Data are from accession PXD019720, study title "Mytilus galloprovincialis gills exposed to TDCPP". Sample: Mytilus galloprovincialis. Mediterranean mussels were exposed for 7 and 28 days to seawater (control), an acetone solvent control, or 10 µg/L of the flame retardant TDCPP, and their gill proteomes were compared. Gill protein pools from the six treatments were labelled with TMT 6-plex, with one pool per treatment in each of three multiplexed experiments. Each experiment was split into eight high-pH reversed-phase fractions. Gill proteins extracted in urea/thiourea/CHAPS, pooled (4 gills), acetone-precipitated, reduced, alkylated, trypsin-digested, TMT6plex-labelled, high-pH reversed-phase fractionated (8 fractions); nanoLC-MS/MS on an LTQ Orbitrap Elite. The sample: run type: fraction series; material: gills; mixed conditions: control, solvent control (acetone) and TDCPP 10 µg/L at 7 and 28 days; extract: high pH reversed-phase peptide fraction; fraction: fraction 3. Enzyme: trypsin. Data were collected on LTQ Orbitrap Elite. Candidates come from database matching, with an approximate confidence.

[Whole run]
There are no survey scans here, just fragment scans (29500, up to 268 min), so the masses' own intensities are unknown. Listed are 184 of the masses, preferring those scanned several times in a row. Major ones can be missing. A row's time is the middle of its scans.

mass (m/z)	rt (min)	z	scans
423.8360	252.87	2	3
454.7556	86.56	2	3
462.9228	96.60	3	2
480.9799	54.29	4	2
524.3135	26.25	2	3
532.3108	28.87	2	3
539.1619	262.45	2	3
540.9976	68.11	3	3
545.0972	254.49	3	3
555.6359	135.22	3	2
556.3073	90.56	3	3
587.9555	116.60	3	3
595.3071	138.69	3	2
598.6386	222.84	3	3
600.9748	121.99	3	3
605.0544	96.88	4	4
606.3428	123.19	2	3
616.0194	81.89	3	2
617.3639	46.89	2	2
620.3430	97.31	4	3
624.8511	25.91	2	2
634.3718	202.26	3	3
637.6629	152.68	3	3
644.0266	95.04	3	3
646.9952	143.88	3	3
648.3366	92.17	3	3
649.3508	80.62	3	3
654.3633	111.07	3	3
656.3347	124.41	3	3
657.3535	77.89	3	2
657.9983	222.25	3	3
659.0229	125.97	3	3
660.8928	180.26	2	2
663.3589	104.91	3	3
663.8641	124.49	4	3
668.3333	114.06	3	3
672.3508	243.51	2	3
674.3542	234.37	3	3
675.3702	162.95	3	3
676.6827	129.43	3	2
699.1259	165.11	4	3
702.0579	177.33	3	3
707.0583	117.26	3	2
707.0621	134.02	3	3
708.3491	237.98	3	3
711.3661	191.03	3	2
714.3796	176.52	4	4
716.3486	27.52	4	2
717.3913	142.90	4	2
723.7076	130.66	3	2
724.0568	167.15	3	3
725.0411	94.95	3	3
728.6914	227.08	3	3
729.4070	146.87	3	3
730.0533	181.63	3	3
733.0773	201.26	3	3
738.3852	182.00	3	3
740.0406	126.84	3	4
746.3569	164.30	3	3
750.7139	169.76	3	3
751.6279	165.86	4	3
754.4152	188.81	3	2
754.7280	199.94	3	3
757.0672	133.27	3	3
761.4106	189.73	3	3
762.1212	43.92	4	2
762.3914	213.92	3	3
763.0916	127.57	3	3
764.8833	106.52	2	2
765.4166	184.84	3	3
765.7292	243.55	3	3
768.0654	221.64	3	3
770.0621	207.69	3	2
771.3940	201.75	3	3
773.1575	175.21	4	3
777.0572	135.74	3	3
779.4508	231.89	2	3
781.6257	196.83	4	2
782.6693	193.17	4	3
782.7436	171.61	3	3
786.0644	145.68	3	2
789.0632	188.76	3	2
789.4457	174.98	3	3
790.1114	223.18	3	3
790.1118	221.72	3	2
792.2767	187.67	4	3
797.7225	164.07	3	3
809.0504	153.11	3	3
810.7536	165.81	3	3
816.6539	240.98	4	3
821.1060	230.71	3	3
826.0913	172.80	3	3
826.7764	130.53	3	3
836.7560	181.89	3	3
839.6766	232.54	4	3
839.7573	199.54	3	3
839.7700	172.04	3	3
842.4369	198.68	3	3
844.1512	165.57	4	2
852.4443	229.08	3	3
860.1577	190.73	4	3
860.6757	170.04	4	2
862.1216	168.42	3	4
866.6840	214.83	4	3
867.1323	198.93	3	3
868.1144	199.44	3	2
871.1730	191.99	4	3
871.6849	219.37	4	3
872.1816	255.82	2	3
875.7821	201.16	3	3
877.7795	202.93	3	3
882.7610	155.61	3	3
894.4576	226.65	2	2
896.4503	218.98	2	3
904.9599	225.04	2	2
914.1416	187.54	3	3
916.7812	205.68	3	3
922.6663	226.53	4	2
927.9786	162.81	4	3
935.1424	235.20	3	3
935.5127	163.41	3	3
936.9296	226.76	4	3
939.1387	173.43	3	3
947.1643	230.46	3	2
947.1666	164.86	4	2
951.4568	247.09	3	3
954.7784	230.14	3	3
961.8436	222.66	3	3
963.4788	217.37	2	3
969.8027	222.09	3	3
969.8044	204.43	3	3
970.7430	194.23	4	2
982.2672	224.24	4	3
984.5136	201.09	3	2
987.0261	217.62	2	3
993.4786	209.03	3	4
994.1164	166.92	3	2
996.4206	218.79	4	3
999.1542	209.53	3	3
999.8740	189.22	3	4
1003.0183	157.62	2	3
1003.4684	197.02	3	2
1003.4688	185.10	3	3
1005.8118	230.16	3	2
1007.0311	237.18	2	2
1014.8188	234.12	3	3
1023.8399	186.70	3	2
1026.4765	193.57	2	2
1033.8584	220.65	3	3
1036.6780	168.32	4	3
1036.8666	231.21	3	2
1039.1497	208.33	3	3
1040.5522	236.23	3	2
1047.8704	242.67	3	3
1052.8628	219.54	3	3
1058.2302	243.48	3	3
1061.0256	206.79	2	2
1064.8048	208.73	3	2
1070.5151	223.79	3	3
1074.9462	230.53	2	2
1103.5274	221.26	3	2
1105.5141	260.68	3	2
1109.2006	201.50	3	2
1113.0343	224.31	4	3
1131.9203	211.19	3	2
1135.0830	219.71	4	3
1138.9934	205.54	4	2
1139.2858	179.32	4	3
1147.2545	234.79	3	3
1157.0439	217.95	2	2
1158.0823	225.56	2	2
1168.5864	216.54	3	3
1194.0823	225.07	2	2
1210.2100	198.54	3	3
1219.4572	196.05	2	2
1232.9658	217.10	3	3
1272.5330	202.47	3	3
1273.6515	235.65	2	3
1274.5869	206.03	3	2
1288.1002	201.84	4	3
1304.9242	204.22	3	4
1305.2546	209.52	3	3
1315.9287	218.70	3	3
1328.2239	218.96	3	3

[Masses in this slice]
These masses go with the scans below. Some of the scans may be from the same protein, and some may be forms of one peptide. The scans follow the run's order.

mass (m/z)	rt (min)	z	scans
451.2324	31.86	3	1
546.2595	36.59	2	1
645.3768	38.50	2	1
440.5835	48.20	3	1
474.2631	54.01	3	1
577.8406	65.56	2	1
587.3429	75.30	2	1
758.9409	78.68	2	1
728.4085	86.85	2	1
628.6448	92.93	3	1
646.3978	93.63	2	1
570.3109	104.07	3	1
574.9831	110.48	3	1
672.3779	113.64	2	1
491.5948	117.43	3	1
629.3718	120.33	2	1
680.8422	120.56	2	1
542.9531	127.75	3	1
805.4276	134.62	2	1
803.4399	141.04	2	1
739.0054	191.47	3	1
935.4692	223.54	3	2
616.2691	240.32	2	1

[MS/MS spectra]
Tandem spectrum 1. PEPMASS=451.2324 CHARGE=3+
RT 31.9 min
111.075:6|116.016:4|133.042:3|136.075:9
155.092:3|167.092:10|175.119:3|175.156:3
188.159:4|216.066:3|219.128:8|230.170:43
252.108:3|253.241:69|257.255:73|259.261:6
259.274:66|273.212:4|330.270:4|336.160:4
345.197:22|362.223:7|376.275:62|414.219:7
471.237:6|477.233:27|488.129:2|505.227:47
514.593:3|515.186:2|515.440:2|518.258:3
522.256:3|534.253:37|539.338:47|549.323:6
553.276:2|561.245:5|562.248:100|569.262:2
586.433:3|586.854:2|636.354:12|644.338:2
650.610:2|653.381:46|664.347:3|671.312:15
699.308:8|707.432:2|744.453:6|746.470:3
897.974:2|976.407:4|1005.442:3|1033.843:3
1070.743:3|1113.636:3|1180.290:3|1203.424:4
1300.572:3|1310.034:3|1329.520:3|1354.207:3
Fragment assignments: {"133.042": "imm(C(cam))", "136.075": "imm(Y)", "230.170": "tag ion", "252.108": "internal HN", "345.197": "b(1)", "376.275": "y(1)", "477.233": "a(2)", "505.227": "b(2)", "534.253": "a(3)", "539.338": "y(2)", "562.248": "b(3)", "636.354": "y(3)-NH3", "653.381": "y(3)", "671.312": "a(4)", "699.308": "b(4)", "976.407": "b(6)"}
Top hit: [+229.1629]-DC[+57.0215]GHNYK[+229.1629]
Confidence: very strong
Alternatives: none
Protein: UBC core domain-containing protein (MGAL_10B037495, A0A8B6EK71)

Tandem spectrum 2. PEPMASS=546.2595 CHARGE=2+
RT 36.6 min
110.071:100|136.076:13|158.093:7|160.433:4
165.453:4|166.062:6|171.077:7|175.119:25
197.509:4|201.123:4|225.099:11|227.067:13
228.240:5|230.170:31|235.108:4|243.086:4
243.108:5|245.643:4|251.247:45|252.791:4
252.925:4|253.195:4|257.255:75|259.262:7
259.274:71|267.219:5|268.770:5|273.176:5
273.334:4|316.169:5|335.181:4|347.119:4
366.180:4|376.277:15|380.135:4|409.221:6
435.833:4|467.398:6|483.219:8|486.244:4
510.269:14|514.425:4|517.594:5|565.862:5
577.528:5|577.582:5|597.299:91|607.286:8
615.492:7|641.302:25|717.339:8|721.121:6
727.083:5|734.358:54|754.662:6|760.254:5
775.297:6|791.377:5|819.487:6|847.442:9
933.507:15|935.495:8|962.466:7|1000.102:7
Fragment assignments: {"110.071": "imm(H)", "136.076": "imm(Y)", "158.093": "y(1)-NH3", "175.119": "y(1)", "225.099": "internal HS", "227.067": "b(2)-H2O", "235.108": "internal AY", "366.180": "internal DIH", "409.221": "y(3)", "510.269": "y(4)", "597.299": "y(5)", "734.358": "y(6)", "847.442": "y(7)", "962.466": "y(8)"}
Top hit: [+42.0106]-SDIHSTAYR
Confidence: very strong
Alternatives: none
Protein: Uncharacterized protein (MGAL_10B026303, A0A8B6DHB8)

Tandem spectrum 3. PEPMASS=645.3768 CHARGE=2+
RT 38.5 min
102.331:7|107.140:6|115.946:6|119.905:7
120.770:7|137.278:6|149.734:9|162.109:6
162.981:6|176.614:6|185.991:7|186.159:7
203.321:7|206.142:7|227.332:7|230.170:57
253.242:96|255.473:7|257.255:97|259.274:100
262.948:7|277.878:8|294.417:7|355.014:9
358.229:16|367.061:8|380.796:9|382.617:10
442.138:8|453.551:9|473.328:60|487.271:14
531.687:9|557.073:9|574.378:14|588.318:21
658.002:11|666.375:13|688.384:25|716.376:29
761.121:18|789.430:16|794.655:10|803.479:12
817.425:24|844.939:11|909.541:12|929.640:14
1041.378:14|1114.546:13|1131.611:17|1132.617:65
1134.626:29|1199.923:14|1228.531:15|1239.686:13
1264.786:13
Fragment assignments: {"230.170": "tag ion", "358.229": "b(1)", "473.328": "y(2)", "487.271": "b(2)", "574.378": "y(3)", "588.318": "b(3)", "688.384": "a(4)", "716.376": "b(4)", "789.430": "a(5)", "803.479": "y(5)", "817.425": "b(5)"}
Top hit: [+229.1629]-QETQTPK[+229.1629]
Confidence: very strong
Alternatives: none
Protein: peptidylprolyl isomerase (MGAL_10B081786, A0A8B6C2S6)

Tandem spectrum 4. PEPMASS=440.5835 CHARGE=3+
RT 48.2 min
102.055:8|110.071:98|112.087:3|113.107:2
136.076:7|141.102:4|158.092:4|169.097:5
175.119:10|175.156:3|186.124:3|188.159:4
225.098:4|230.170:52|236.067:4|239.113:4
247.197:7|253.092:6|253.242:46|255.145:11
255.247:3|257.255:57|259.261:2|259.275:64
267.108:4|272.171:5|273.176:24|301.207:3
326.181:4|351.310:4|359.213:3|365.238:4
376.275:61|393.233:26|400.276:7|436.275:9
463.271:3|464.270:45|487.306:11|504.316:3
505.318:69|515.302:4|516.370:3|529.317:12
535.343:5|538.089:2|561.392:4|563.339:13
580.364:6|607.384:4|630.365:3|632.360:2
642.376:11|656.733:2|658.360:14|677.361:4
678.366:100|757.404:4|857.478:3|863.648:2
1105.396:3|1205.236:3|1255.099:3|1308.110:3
Fragment assignments: {"102.055": "imm(E)", "110.071": "imm(H)", "136.076": "imm(Y)", "225.098": "internal DH-CO", "230.170": "tag ion", "239.113": "internal HE-CO", "253.092": "internal DH", "267.108": "internal HE", "365.238": "a(1)", "376.275": "y(1)", "393.233": "b(1)", "436.275": "a(2)", "464.270": "b(2)", "487.306": "y(2)-H2O", "505.318": "y(2)", "535.343": "a(3)", "563.339": "b(3)", "642.376": "y(3)", "678.366": "b(4)", "757.404": "y(4)"}
Top hit: [+229.1629]-YAVDHEK[+229.1629]
Confidence: very strong
Alternatives: none
Protein: Patched 1 (MGAL_10B005736, A0A8B6DY98)

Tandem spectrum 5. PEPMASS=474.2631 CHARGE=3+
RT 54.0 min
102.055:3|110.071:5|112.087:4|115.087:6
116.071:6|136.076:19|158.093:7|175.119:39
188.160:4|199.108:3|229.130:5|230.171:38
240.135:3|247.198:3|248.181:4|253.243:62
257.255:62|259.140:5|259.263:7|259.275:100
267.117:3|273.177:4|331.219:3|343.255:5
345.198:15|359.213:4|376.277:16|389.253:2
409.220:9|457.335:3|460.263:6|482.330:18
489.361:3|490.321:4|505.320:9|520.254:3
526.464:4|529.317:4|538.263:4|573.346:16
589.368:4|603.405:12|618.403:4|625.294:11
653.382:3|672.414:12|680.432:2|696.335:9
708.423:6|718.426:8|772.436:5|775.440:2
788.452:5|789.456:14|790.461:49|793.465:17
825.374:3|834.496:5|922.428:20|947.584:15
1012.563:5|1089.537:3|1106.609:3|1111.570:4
Fragment assignments: {"102.055": "imm(E)", "112.087": "imm(R-NH3)", "136.076": "imm(Y)", "158.093": "y(1)-NH3", "175.119": "y(1)", "229.130": "y(2)-NH3", "230.171": "tag ion", "343.255": "b(1)", "409.220": "y(3)", "482.330": "b(2)-NH3", "520.254": "y(4)-H2O", "538.263": "y(4)", "625.294": "y(5)", "696.335": "y(6)", "708.423": "b(4)-NH3", "825.374": "y(7)", "922.428": "y(8)", "1012.563": "b(7)"}
Top hit: [+229.1629]-IRPEASEYAR
Confidence: very strong
Alternatives: none
Protein: Uncharacterized protein (MGAL_10B052215, A0A8B6CHD2)

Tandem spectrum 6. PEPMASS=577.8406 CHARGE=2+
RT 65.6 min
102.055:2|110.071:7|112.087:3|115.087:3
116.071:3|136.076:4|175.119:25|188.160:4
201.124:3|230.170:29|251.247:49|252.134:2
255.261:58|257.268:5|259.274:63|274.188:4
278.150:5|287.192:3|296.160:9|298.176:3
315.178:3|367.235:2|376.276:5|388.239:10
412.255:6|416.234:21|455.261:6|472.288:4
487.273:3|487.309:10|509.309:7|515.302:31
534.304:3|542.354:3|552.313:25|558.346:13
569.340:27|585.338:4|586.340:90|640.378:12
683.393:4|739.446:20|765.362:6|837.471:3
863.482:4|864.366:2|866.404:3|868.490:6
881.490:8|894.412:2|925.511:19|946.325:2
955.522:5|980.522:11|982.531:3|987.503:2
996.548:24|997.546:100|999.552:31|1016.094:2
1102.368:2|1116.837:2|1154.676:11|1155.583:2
Fragment assignments: {"102.055": "imm(E)", "112.087": "imm(R-NH3)", "175.119": "y(1)", "230.170": "tag ion", "274.188": "y(2)", "278.150": "internal PPT-H2O", "287.192": "b(1)", "296.160": "internal PPT", "298.176": "internal PTV", "388.239": "a(2)", "416.234": "b(2)", "455.261": "y(4)-NH3", "472.288": "y(4)", "487.309": "a(3)", "515.302": "b(3)", "552.313": "y(5)-NH3", "558.346": "a(4)", "569.340": "y(5)", "586.340": "b(4)", "640.378": "y(6)", "683.393": "b(5)", "739.446": "y(7)", "863.482": "b(7)-H2O", "868.490": "y(8)", "881.490": "b(7)", "1154.676": "precursor"}
Top hit: [+229.1629]-GEVAPPTVR
Confidence: very strong
Alternatives: none
Protein: Uncharacterized protein (MGAL_10B052215, A0A8B6CHD2)

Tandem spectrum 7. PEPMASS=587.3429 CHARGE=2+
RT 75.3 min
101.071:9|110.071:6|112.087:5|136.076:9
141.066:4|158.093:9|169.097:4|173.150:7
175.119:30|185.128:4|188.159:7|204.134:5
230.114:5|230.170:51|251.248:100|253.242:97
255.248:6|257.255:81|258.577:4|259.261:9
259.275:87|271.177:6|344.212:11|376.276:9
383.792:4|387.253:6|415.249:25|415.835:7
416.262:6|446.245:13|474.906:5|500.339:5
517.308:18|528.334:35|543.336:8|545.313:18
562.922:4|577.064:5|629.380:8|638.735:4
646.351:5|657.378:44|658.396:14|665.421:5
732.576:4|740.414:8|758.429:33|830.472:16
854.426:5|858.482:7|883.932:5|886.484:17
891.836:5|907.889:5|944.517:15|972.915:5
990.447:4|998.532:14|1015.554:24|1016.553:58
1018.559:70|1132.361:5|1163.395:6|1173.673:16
Fragment assignments: {"101.071": "imm(Q)", "112.087": "imm(R-NH3)", "158.093": "y(1)-NH3", "175.119": "y(1)", "230.170": "tag ion", "271.177": "y(2)-NH3", "344.212": "b(1)", "387.253": "a(2)", "415.249": "b(2)", "416.262": "y(3)", "500.339": "a(3)", "517.308": "y(4)", "528.334": "b(3)", "629.380": "a(4)", "646.351": "y(5)", "657.378": "b(4)", "740.414": "b(5)-H2O", "758.429": "b(5)", "830.472": "y(7)", "858.482": "a(6)", "886.484": "b(6)", "1173.673": "precursor"}
Top hit: [+229.1629]-NALETQLR
Confidence: very strong
Alternatives: none
Protein: CCDC81 HU domain-containing protein (MGAL_10B040399, A0A8B6F1W6)

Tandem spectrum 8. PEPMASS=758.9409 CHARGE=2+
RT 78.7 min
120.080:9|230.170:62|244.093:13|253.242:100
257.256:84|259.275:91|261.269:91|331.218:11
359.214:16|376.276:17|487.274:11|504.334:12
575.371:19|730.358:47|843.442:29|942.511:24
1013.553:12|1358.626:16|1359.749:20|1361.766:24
Fragment assignments: {"230.170": "tag ion", "331.218": "a(1)", "359.214": "b(1)", "376.276": "y(1)", "487.274": "b(2)", "504.334": "y(2)", "575.371": "y(3)", "730.358": "b(4)", "843.442": "b(5)", "942.511": "b(6)", "1013.553": "b(7)"}
Top hit: [+229.1629]-EQQDLVAQK[+229.1629]
Confidence: very strong
Alternatives: none
Protein: CCDC81 HU domain-containing protein (MGAL_10B040399, A0A8B6F1W6)

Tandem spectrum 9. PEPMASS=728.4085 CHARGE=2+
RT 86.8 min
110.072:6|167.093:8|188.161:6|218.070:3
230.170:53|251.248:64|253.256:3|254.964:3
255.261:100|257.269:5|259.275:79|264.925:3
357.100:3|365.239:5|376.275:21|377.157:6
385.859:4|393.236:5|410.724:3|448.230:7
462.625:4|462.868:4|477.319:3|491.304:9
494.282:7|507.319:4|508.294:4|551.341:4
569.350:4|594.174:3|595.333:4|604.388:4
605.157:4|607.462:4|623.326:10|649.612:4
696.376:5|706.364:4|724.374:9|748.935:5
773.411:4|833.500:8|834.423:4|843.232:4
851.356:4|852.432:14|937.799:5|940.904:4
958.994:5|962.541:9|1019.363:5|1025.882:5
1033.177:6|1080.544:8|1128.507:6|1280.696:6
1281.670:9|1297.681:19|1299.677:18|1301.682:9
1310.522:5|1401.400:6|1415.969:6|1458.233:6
Fragment assignments: {"230.170": "tag ion", "365.239": "a(1)", "376.275": "y(1)", "393.236": "b(1)", "491.304": "y(2)", "494.282": "b(2)", "595.333": "a(3)", "604.388": "y(3)", "623.326": "b(3)", "696.376": "a(4)", "706.364": "b(4)-H2O", "724.374": "b(4)", "833.500": "y(5)", "834.423": "b(5)-H2O", "852.432": "b(5)", "962.541": "y(6)", "1080.544": "b(7)"}
Top hit: [+229.1629]-YTETQLDK[+229.1629]
Confidence: very strong
Alternatives: none
Protein: Uncharacterized protein (MGAL_10B052215, A0A8B6CHD2)

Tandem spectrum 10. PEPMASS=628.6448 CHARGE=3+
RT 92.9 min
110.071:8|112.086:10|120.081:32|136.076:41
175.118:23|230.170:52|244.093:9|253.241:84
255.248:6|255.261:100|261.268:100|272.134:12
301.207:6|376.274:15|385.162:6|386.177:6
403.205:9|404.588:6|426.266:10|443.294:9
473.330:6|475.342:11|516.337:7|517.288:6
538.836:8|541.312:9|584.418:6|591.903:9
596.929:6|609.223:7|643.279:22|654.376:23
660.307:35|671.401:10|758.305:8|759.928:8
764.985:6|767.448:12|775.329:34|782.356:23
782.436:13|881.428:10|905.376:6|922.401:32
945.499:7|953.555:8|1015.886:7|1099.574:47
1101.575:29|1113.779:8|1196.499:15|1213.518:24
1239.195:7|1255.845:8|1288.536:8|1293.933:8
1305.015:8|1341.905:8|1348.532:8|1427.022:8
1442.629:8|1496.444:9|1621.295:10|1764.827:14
Fragment assignments: {"112.086": "imm(R-NH3)", "120.081": "imm(F)", "136.076": "imm(Y)", "175.118": "y(1)", "230.170": "tag ion", "272.134": "y(2)-NH3", "386.177": "y(3)-NH3", "403.205": "y(3)", "426.266": "b(2)-NH3", "443.294": "b(2)", "643.279": "y(5)-NH3", "654.376": "b(4)-NH3", "660.307": "y(5)", "671.401": "b(4)", "758.305": "y(6)-NH3", "775.329": "y(6)", "782.436": "b(5)-NH3", "905.376": "y(7)-NH3", "922.401": "y(7)", "945.499": "b(6)-NH3", "1196.499": "y(9)-NH3", "1213.518": "y(9)"}
Top hit: [+229.1629]-GRIDQYFDQENNR
Confidence: very strong
Alternatives: none
Protein: Uncharacterized protein (MGAL_10B052215, A0A8B6CHD2)

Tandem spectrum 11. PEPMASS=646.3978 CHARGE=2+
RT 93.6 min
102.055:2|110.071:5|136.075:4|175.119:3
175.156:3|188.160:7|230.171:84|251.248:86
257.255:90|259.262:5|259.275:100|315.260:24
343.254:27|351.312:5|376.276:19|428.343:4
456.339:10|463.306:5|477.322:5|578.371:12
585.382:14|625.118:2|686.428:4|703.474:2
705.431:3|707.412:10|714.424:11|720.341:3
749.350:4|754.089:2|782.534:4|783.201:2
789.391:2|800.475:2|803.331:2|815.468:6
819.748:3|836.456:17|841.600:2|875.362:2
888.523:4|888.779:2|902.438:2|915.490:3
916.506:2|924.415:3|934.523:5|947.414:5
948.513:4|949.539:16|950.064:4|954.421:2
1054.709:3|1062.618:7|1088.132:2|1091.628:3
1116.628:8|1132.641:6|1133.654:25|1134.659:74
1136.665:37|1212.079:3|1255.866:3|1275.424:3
Fragment assignments: {"102.055": "imm(E)", "230.171": "tag ion", "315.260": "a(1)", "343.254": "b(1)", "376.276": "y(1)", "428.343": "a(2)", "456.339": "b(2)", "477.322": "y(2)", "578.371": "y(3)", "585.382": "b(3)", "686.428": "a(4)", "707.412": "y(4)", "714.424": "b(4)", "815.468": "b(5)", "836.456": "y(5)", "949.539": "y(6)"}
Top hit: [+229.1629]-LIEETTK[+229.1629]
Confidence: very strong
Alternatives: none
Protein: Uncharacterized protein (MGAL_10B026303, A0A8B6DHB8)

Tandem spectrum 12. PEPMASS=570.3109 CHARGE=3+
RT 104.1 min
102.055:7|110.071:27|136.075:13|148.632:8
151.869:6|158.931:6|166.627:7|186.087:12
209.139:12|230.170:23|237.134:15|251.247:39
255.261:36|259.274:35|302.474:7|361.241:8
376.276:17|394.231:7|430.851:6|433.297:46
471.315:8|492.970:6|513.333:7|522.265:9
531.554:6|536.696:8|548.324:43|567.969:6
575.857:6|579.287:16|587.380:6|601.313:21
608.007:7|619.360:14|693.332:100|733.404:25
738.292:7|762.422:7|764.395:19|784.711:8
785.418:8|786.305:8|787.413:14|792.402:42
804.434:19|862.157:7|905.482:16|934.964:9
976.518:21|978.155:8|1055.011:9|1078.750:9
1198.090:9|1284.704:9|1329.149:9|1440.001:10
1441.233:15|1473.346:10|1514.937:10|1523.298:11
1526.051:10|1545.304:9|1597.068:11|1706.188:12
Fragment assignments: {"110.071": "imm(H)", "186.087": "internal AN", "209.139": "a(2)", "230.170": "tag ion", "237.134": "b(2)", "376.276": "y(1)", "433.297": "y(2)", "522.265": "b(5)", "548.324": "y(3)", "579.287": "b(6)", "619.360": "y(4)", "693.332": "b(7)", "733.404": "y(5)", "787.413": "y(6)-NH3", "792.402": "b(8)", "804.434": "y(6)", "905.482": "b(9)", "976.518": "b(10)"}
Top hit: HVGDLGNVLANADGK[+229.1629]
Confidence: very strong
Alternatives: none
Protein: superoxide dismutase (MGAL_10B067307, A0A8B6HN15)

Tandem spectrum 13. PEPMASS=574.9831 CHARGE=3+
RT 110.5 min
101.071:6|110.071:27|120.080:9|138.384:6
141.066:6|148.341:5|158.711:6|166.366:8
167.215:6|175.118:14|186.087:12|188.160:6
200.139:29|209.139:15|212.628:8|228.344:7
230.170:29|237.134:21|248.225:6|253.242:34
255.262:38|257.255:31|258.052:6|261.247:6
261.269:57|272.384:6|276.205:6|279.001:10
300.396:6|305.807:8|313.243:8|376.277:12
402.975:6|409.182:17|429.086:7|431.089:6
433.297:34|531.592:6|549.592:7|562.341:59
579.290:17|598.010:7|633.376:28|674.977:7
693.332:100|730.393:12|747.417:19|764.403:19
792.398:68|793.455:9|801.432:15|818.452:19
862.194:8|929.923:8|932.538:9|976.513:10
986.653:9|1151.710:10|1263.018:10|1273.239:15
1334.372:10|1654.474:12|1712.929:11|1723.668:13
Fragment assignments: {"110.071": "imm(H)", "186.087": "internal AN", "209.139": "a(2)", "230.170": "tag ion", "237.134": "b(2)", "376.277": "y(1)", "409.182": "b(4)", "433.297": "y(2)", "562.341": "y(3)", "579.290": "b(6)", "633.376": "y(4)", "693.332": "b(7)", "730.393": "y(5)-NH3", "747.417": "y(5)", "764.403": "a(8)", "792.398": "b(8)", "793.455": "y(14) 2+", "801.432": "y(6)-NH3", "818.452": "y(6)", "976.513": "b(10)"}
Top hit: HVGDLGNVLANAEGK[+229.1629]
Confidence: very strong
Alternatives: none
Protein: a variant or close relative of superoxide dismutase (MGAL_10B067307, A0A8B6HN15)

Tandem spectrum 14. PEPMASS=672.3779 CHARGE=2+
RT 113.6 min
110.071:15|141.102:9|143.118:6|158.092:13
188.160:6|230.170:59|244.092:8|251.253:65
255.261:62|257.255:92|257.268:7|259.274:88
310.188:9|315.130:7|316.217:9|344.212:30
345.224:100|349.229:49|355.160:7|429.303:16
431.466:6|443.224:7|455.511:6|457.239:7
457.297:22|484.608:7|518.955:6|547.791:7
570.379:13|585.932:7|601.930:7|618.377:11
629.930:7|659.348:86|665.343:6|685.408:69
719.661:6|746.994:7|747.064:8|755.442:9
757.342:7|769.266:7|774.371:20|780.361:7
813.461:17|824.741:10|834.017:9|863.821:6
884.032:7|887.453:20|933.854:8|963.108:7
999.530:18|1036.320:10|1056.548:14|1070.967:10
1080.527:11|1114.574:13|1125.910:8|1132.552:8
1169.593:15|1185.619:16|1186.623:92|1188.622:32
Fragment assignments: {"158.092": "y(1)-NH3", "230.170": "tag ion", "244.092": "internal DAG", "315.130": "internal DAGA", "316.217": "a(1)", "344.212": "b(1)", "345.224": "y(3)", "429.303": "a(2)", "443.224": "y(4)-NH3", "457.297": "b(2)", "570.379": "b(3)", "659.348": "y(7)", "685.408": "b(4)", "757.342": "y(8)-NH3", "774.371": "y(8)", "813.461": "b(6)", "887.453": "y(9)", "999.530": "b(8)", "1056.548": "b(9)"}
Top hit: [+229.1629]-NLIDAGADGLR
Confidence: very strong
Alternatives: none
Protein: IMP dehydrogenase (MGAL_10B030370, A0A8B6DU64)

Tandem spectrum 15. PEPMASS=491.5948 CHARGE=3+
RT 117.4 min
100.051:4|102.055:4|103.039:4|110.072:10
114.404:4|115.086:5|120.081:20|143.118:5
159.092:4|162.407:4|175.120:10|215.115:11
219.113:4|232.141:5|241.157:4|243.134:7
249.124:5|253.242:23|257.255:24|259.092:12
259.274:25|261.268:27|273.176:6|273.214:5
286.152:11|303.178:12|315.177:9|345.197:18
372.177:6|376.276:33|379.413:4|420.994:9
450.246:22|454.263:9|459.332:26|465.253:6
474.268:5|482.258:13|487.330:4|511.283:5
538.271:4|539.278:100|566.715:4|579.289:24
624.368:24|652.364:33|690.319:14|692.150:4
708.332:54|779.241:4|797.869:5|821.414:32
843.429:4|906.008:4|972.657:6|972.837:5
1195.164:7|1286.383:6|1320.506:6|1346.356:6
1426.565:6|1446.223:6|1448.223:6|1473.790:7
Fragment assignments: {"102.055": "imm(E)", "110.072": "imm(H)", "120.081": "imm(F)", "175.120": "y(1)", "215.115": "y(2)-NH3", "219.113": "internal FA", "232.141": "y(2)", "243.134": "internal LE", "259.092": "internal EE", "286.152": "y(3)-NH3", "303.178": "y(3)", "345.197": "b(1)", "372.177": "internal LEE", "450.246": "y(4)", "454.263": "a(2)", "482.258": "b(2)", "511.283": "a(3)", "539.278": "b(3)", "579.289": "y(5)", "624.368": "a(4)", "652.364": "b(4)", "690.319": "y(6)-H2O", "708.332": "y(6)", "821.414": "y(7)"}
Top hit: [+229.1629]-DHGLLEEFAGR
Confidence: very strong
Alternatives: none
Protein: GTP:AMP phosphotransferase, mitochondrial (MGAL_10B066388, A0A8B6EUN2)

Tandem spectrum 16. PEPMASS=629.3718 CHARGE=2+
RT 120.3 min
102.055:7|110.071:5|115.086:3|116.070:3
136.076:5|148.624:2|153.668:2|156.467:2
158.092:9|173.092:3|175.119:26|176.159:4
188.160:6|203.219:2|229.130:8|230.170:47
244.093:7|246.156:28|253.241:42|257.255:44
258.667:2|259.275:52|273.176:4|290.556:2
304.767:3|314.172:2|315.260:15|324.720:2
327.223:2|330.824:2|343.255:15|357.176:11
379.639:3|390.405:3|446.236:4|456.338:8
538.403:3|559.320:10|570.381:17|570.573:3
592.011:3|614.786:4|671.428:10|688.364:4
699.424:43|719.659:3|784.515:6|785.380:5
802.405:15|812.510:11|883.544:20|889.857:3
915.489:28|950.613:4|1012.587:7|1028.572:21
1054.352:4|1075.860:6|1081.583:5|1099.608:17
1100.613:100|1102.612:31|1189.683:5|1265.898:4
Fragment assignments: {"102.055": "imm(E)", "158.092": "y(1)-NH3", "175.119": "y(1)", "229.130": "y(2)-NH3", "230.170": "tag ion", "246.156": "y(2)", "314.172": "internal EIA", "315.260": "a(1)", "343.255": "b(1)", "357.176": "internal INE", "446.236": "y(4)", "456.338": "b(2)", "559.320": "y(5)", "570.381": "b(3)", "671.428": "a(4)", "688.364": "y(6)", "699.424": "b(4)", "784.515": "a(5)", "785.380": "y(7)-NH3", "802.405": "y(7)", "812.510": "b(5)", "883.544": "b(6)", "915.489": "y(8)", "1012.587": "b(7)"}
Top hit: [+229.1629]-LINEIAEAR
Confidence: very strong
Alternatives: none
Protein: Elongation factor 1-delta (MGAL_10B031759, A0A8B6E013)

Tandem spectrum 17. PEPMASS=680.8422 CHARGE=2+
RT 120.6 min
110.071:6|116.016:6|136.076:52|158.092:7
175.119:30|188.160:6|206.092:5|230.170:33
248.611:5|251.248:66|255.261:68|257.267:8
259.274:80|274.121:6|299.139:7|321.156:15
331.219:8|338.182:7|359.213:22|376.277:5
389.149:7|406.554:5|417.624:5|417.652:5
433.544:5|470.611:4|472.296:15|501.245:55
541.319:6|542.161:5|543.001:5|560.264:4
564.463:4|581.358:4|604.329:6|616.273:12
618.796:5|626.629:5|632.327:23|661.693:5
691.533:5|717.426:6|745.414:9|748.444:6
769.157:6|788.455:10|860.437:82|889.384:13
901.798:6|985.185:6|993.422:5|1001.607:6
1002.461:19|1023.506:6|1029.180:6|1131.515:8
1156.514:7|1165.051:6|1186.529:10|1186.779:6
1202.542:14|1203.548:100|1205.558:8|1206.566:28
Fragment assignments: {"136.076": "imm(Y)", "158.092": "y(1)-NH3", "175.119": "y(1)", "230.170": "tag ion", "321.156": "y(2)-NH3", "331.219": "a(1)", "338.182": "y(2)", "359.213": "b(1)", "389.149": "internal C[+57.0215]ID", "472.296": "b(2)", "501.245": "y(3)", "604.329": "a(3)", "616.273": "y(4)", "632.327": "b(3)", "745.414": "b(4)", "860.437": "b(5)", "889.384": "y(6)", "1023.506": "b(6)"}
Top hit: [+229.1629]-ELC[+57.0215]IDYYR
Confidence: very strong
Alternatives: none
Protein: EF-hand domain-containing protein (MGAL_10B007639, A0A8B6D2T9)

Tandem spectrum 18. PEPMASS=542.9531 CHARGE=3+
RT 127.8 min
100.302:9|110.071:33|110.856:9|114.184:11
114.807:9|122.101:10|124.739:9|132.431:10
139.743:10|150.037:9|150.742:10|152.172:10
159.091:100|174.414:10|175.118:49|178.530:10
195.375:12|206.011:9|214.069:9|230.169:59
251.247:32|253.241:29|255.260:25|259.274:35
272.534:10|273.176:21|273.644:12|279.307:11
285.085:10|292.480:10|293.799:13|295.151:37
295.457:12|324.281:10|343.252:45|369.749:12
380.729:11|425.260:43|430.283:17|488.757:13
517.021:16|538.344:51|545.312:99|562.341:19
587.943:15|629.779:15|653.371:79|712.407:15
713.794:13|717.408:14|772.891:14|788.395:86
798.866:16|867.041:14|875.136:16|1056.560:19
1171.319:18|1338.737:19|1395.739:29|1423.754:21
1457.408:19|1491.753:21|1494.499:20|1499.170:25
Fragment assignments: {"110.071": "imm(H)", "159.091": "imm(W)", "175.118": "y(1)", "230.169": "tag ion", "295.151": "y(2)-NH3", "343.252": "b(1)", "425.260": "y(3)", "430.283": "b(2)", "538.344": "y(4)", "545.312": "b(3)", "653.371": "y(5)", "788.395": "b(5)"}
Top hit: [+229.1629]-ISDQDWDLIHR
Confidence: very strong
Alternatives: none
Protein: Peroxisomal multifunctional enzyme type 2 (MGAL_10B024221, A0A8B6HP91)

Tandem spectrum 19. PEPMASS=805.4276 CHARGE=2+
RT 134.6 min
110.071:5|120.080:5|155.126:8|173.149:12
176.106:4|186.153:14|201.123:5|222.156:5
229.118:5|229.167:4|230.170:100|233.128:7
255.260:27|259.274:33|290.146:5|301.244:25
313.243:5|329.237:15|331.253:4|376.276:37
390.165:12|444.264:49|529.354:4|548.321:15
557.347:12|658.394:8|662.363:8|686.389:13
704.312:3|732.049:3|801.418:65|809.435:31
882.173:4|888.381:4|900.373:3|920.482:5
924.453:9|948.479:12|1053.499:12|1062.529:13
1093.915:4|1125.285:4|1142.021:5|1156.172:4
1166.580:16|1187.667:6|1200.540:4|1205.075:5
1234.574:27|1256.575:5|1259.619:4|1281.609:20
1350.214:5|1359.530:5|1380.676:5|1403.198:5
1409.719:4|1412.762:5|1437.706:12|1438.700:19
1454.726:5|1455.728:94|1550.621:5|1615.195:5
Fragment assignments: {"120.080": "imm(F)", "201.123": "internal DL-CO", "229.118": "internal DL", "230.170": "tag ion", "301.244": "a(1)", "329.237": "b(1)", "376.276": "y(1)", "444.264": "b(2)", "529.354": "a(3)", "548.321": "y(3)", "557.347": "b(3)", "658.394": "a(4)", "662.363": "y(4)", "686.389": "b(4)", "801.418": "b(5)", "809.435": "y(5)", "920.482": "a(6)", "924.453": "y(6)", "948.479": "b(6)", "1053.499": "y(7)", "1062.529": "b(7)", "1166.580": "y(8)", "1234.574": "b(9)", "1281.609": "y(9)"}
Top hit: [+229.1629]-VDLEDFNGDK[+229.1629]
Confidence: very strong
Alternatives: none
Protein: Fibrinogen C-terminal domain-containing protein (MGAL_10B032175, A0A8B6FJ43)

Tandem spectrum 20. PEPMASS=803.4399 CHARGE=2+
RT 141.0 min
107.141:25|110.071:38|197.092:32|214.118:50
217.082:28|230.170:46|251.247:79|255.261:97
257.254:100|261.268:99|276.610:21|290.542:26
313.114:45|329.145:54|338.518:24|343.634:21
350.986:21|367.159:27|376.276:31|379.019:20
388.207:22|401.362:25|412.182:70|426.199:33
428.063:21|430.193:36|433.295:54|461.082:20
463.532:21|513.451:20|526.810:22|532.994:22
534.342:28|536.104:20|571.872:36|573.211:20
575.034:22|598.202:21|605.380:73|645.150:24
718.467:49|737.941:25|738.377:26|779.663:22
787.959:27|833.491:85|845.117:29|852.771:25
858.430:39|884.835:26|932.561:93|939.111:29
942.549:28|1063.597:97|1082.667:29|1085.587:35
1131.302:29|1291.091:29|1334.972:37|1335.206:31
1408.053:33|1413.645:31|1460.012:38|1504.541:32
Fragment assignments: {"197.092": "b(2)-NH3", "214.118": "b(2)", "230.170": "tag ion", "329.145": "b(3)", "376.276": "y(1)", "412.182": "b(4)-H2O", "430.193": "b(4)", "433.295": "y(2)", "534.342": "y(3)", "605.380": "y(4)", "718.467": "y(5)", "833.491": "y(6)", "932.561": "y(7)", "1063.597": "y(8)"}
Top hit: VNDTIMVDIATGK[+229.1629]
Confidence: very strong
Alternatives: none
Protein: 40S ribosomal protein S4 (MGAL_10B081526, A0A8B6FLH7)

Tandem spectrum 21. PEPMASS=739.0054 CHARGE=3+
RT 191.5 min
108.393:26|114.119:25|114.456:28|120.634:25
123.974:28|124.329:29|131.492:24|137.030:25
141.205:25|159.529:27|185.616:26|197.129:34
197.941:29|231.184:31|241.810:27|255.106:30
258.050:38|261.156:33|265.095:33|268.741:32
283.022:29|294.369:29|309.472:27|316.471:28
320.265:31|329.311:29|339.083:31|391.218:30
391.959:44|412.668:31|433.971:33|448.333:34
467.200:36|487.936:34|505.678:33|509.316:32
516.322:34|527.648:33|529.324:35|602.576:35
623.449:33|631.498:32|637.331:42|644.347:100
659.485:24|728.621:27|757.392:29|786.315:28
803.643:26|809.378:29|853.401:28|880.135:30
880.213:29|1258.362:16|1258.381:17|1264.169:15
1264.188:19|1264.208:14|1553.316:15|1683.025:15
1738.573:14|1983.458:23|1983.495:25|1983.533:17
Fragment assignments: {"529.324": "b(3)", "644.347": "b(4)", "853.401": "y(6)"}
Top hit: [+229.1629]-DAIDMQSEDQWVDFMR
Confidence: weak
Alternatives: none
Protein: Uncharacterized protein (MGAL_10B070356, A0A8B6F9E0), if the peptide is right

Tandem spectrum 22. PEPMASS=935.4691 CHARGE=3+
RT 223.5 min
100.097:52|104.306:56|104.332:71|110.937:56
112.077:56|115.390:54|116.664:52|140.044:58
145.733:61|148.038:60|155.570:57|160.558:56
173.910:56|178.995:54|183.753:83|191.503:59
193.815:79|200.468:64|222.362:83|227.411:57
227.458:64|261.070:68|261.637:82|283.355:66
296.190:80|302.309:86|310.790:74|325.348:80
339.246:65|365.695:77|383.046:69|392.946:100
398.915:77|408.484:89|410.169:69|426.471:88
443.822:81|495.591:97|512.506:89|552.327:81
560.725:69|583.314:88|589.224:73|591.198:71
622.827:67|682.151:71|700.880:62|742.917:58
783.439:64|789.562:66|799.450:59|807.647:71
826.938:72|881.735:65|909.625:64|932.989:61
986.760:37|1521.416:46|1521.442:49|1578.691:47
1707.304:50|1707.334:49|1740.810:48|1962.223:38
Fragment assignments: -
Top hit: not identified

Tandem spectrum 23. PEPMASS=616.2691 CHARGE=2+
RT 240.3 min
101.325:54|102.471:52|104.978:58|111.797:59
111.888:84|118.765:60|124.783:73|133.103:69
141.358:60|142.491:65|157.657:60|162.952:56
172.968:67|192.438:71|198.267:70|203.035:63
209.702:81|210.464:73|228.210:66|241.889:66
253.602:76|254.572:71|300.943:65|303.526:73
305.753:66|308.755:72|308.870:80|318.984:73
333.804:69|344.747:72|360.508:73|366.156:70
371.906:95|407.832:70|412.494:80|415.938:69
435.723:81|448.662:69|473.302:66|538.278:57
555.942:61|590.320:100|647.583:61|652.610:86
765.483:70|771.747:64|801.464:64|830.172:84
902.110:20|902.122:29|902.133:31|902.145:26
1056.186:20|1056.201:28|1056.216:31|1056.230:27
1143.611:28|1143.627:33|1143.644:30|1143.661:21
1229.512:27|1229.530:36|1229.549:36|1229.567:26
Fragment assignments: -
Top hit: no peptide assigned

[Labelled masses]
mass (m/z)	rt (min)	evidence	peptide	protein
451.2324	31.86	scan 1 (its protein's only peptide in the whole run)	[+229.1629]-DC[+57.0215]GHNYK[+229.1629]	UBC core domain-containing protein (A0A8B6EK71) (rests on one peptide)
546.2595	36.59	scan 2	[+42.0106]-SDIHSTAYR	Uncharacterized protein (A0A8B6DHB8)
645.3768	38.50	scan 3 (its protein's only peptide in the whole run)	[+229.1629]-QETQTPK[+229.1629]	peptidylprolyl isomerase (A0A8B6C2S6) (rests on one peptide)
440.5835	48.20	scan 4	[+229.1629]-YAVDHEK[+229.1629]	Patched 1 (A0A8B6DY98)
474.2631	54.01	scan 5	[+229.1629]-IRPEASEYAR	Uncharacterized protein (A0A8B6CHD2)
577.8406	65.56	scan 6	[+229.1629]-GEVAPPTVR	Uncharacterized protein (A0A8B6CHD2)
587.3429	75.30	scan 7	[+229.1629]-NALETQLR	CCDC81 HU domain-containing protein (A0A8B6F1W6)
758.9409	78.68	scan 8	[+229.1629]-EQQDLVAQK[+229.1629]	CCDC81 HU domain-containing protein (A0A8B6F1W6)
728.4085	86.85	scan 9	[+229.1629]-YTETQLDK[+229.1629]	Uncharacterized protein (A0A8B6CHD2)
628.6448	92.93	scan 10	[+229.1629]-GRIDQYFDQENNR	Uncharacterized protein (A0A8B6CHD2)
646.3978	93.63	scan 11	[+229.1629]-LIEETTK[+229.1629]	Uncharacterized protein (A0A8B6DHB8)
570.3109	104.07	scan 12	HVGDLGNVLANADGK[+229.1629]	superoxide dismutase (A0A8B6HN15)
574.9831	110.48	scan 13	HVGDLGNVLANAEGK[+229.1629]	a variant or close relative of superoxide dismutase (A0A8B6HN15)
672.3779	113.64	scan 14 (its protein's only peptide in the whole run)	[+229.1629]-NLIDAGADGLR	IMP dehydrogenase (A0A8B6DU64) (rests on one peptide)
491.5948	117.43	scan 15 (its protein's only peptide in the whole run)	[+229.1629]-DHGLLEEFAGR	GTP:AMP phosphotransferase, mitochondrial (A0A8B6EUN2) (rests on one peptide)
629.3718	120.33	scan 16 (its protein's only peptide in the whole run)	[+229.1629]-LINEIAEAR	Elongation factor 1-delta (A0A8B6E013) (rests on one peptide)
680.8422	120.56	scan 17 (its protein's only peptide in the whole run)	[+229.1629]-ELC[+57.0215]IDYYR	EF-hand domain-containing protein (A0A8B6D2T9) (rests on one peptide)
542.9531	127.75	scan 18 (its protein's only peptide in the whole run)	[+229.1629]-ISDQDWDLIHR	Peroxisomal multifunctional enzyme type 2 (A0A8B6HP91) (rests on one peptide)
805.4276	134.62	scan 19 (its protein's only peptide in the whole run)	[+229.1629]-VDLEDFNGDK[+229.1629]	Fibrinogen C-terminal domain-containing protein (A0A8B6FJ43) (rests on one peptide)
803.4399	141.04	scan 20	VNDTIMVDIATGK[+229.1629]	40S ribosomal protein S4 (A0A8B6FLH7)
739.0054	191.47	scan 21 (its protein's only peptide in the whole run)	[+229.1629]-DAIDMQSEDQWVDFMR (uncertain)	Uncharacterized protein (A0A8B6F9E0), if the peptide is right (rests on one peptide)
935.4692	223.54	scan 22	no label	-
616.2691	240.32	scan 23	no label	-

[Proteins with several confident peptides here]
- Scans 2 and 11: 2 peptides of Uncharacterized protein (MGAL_10B026303, A0A8B6DHB8). These scans cover residues 48-56 and 179-185 of its 219 residues.
- Scans 5, 6, 9 and 10: 4 peptides of Uncharacterized protein (MGAL_10B052215, A0A8B6CHD2). These scans cover residues 20-29, 111-123, 307-314 and 318-326 of its 391 residues.
- Scans 7 and 8: 2 peptides of CCDC81 HU domain-containing protein (MGAL_10B040399, A0A8B6F1W6). These scans cover residues 493-500 and 539-547 of its 659 residues.
- Scans 12 and 13: 2 peptides of superoxide dismutase (MGAL_10B067307, A0A8B6HN15) or of its close relatives.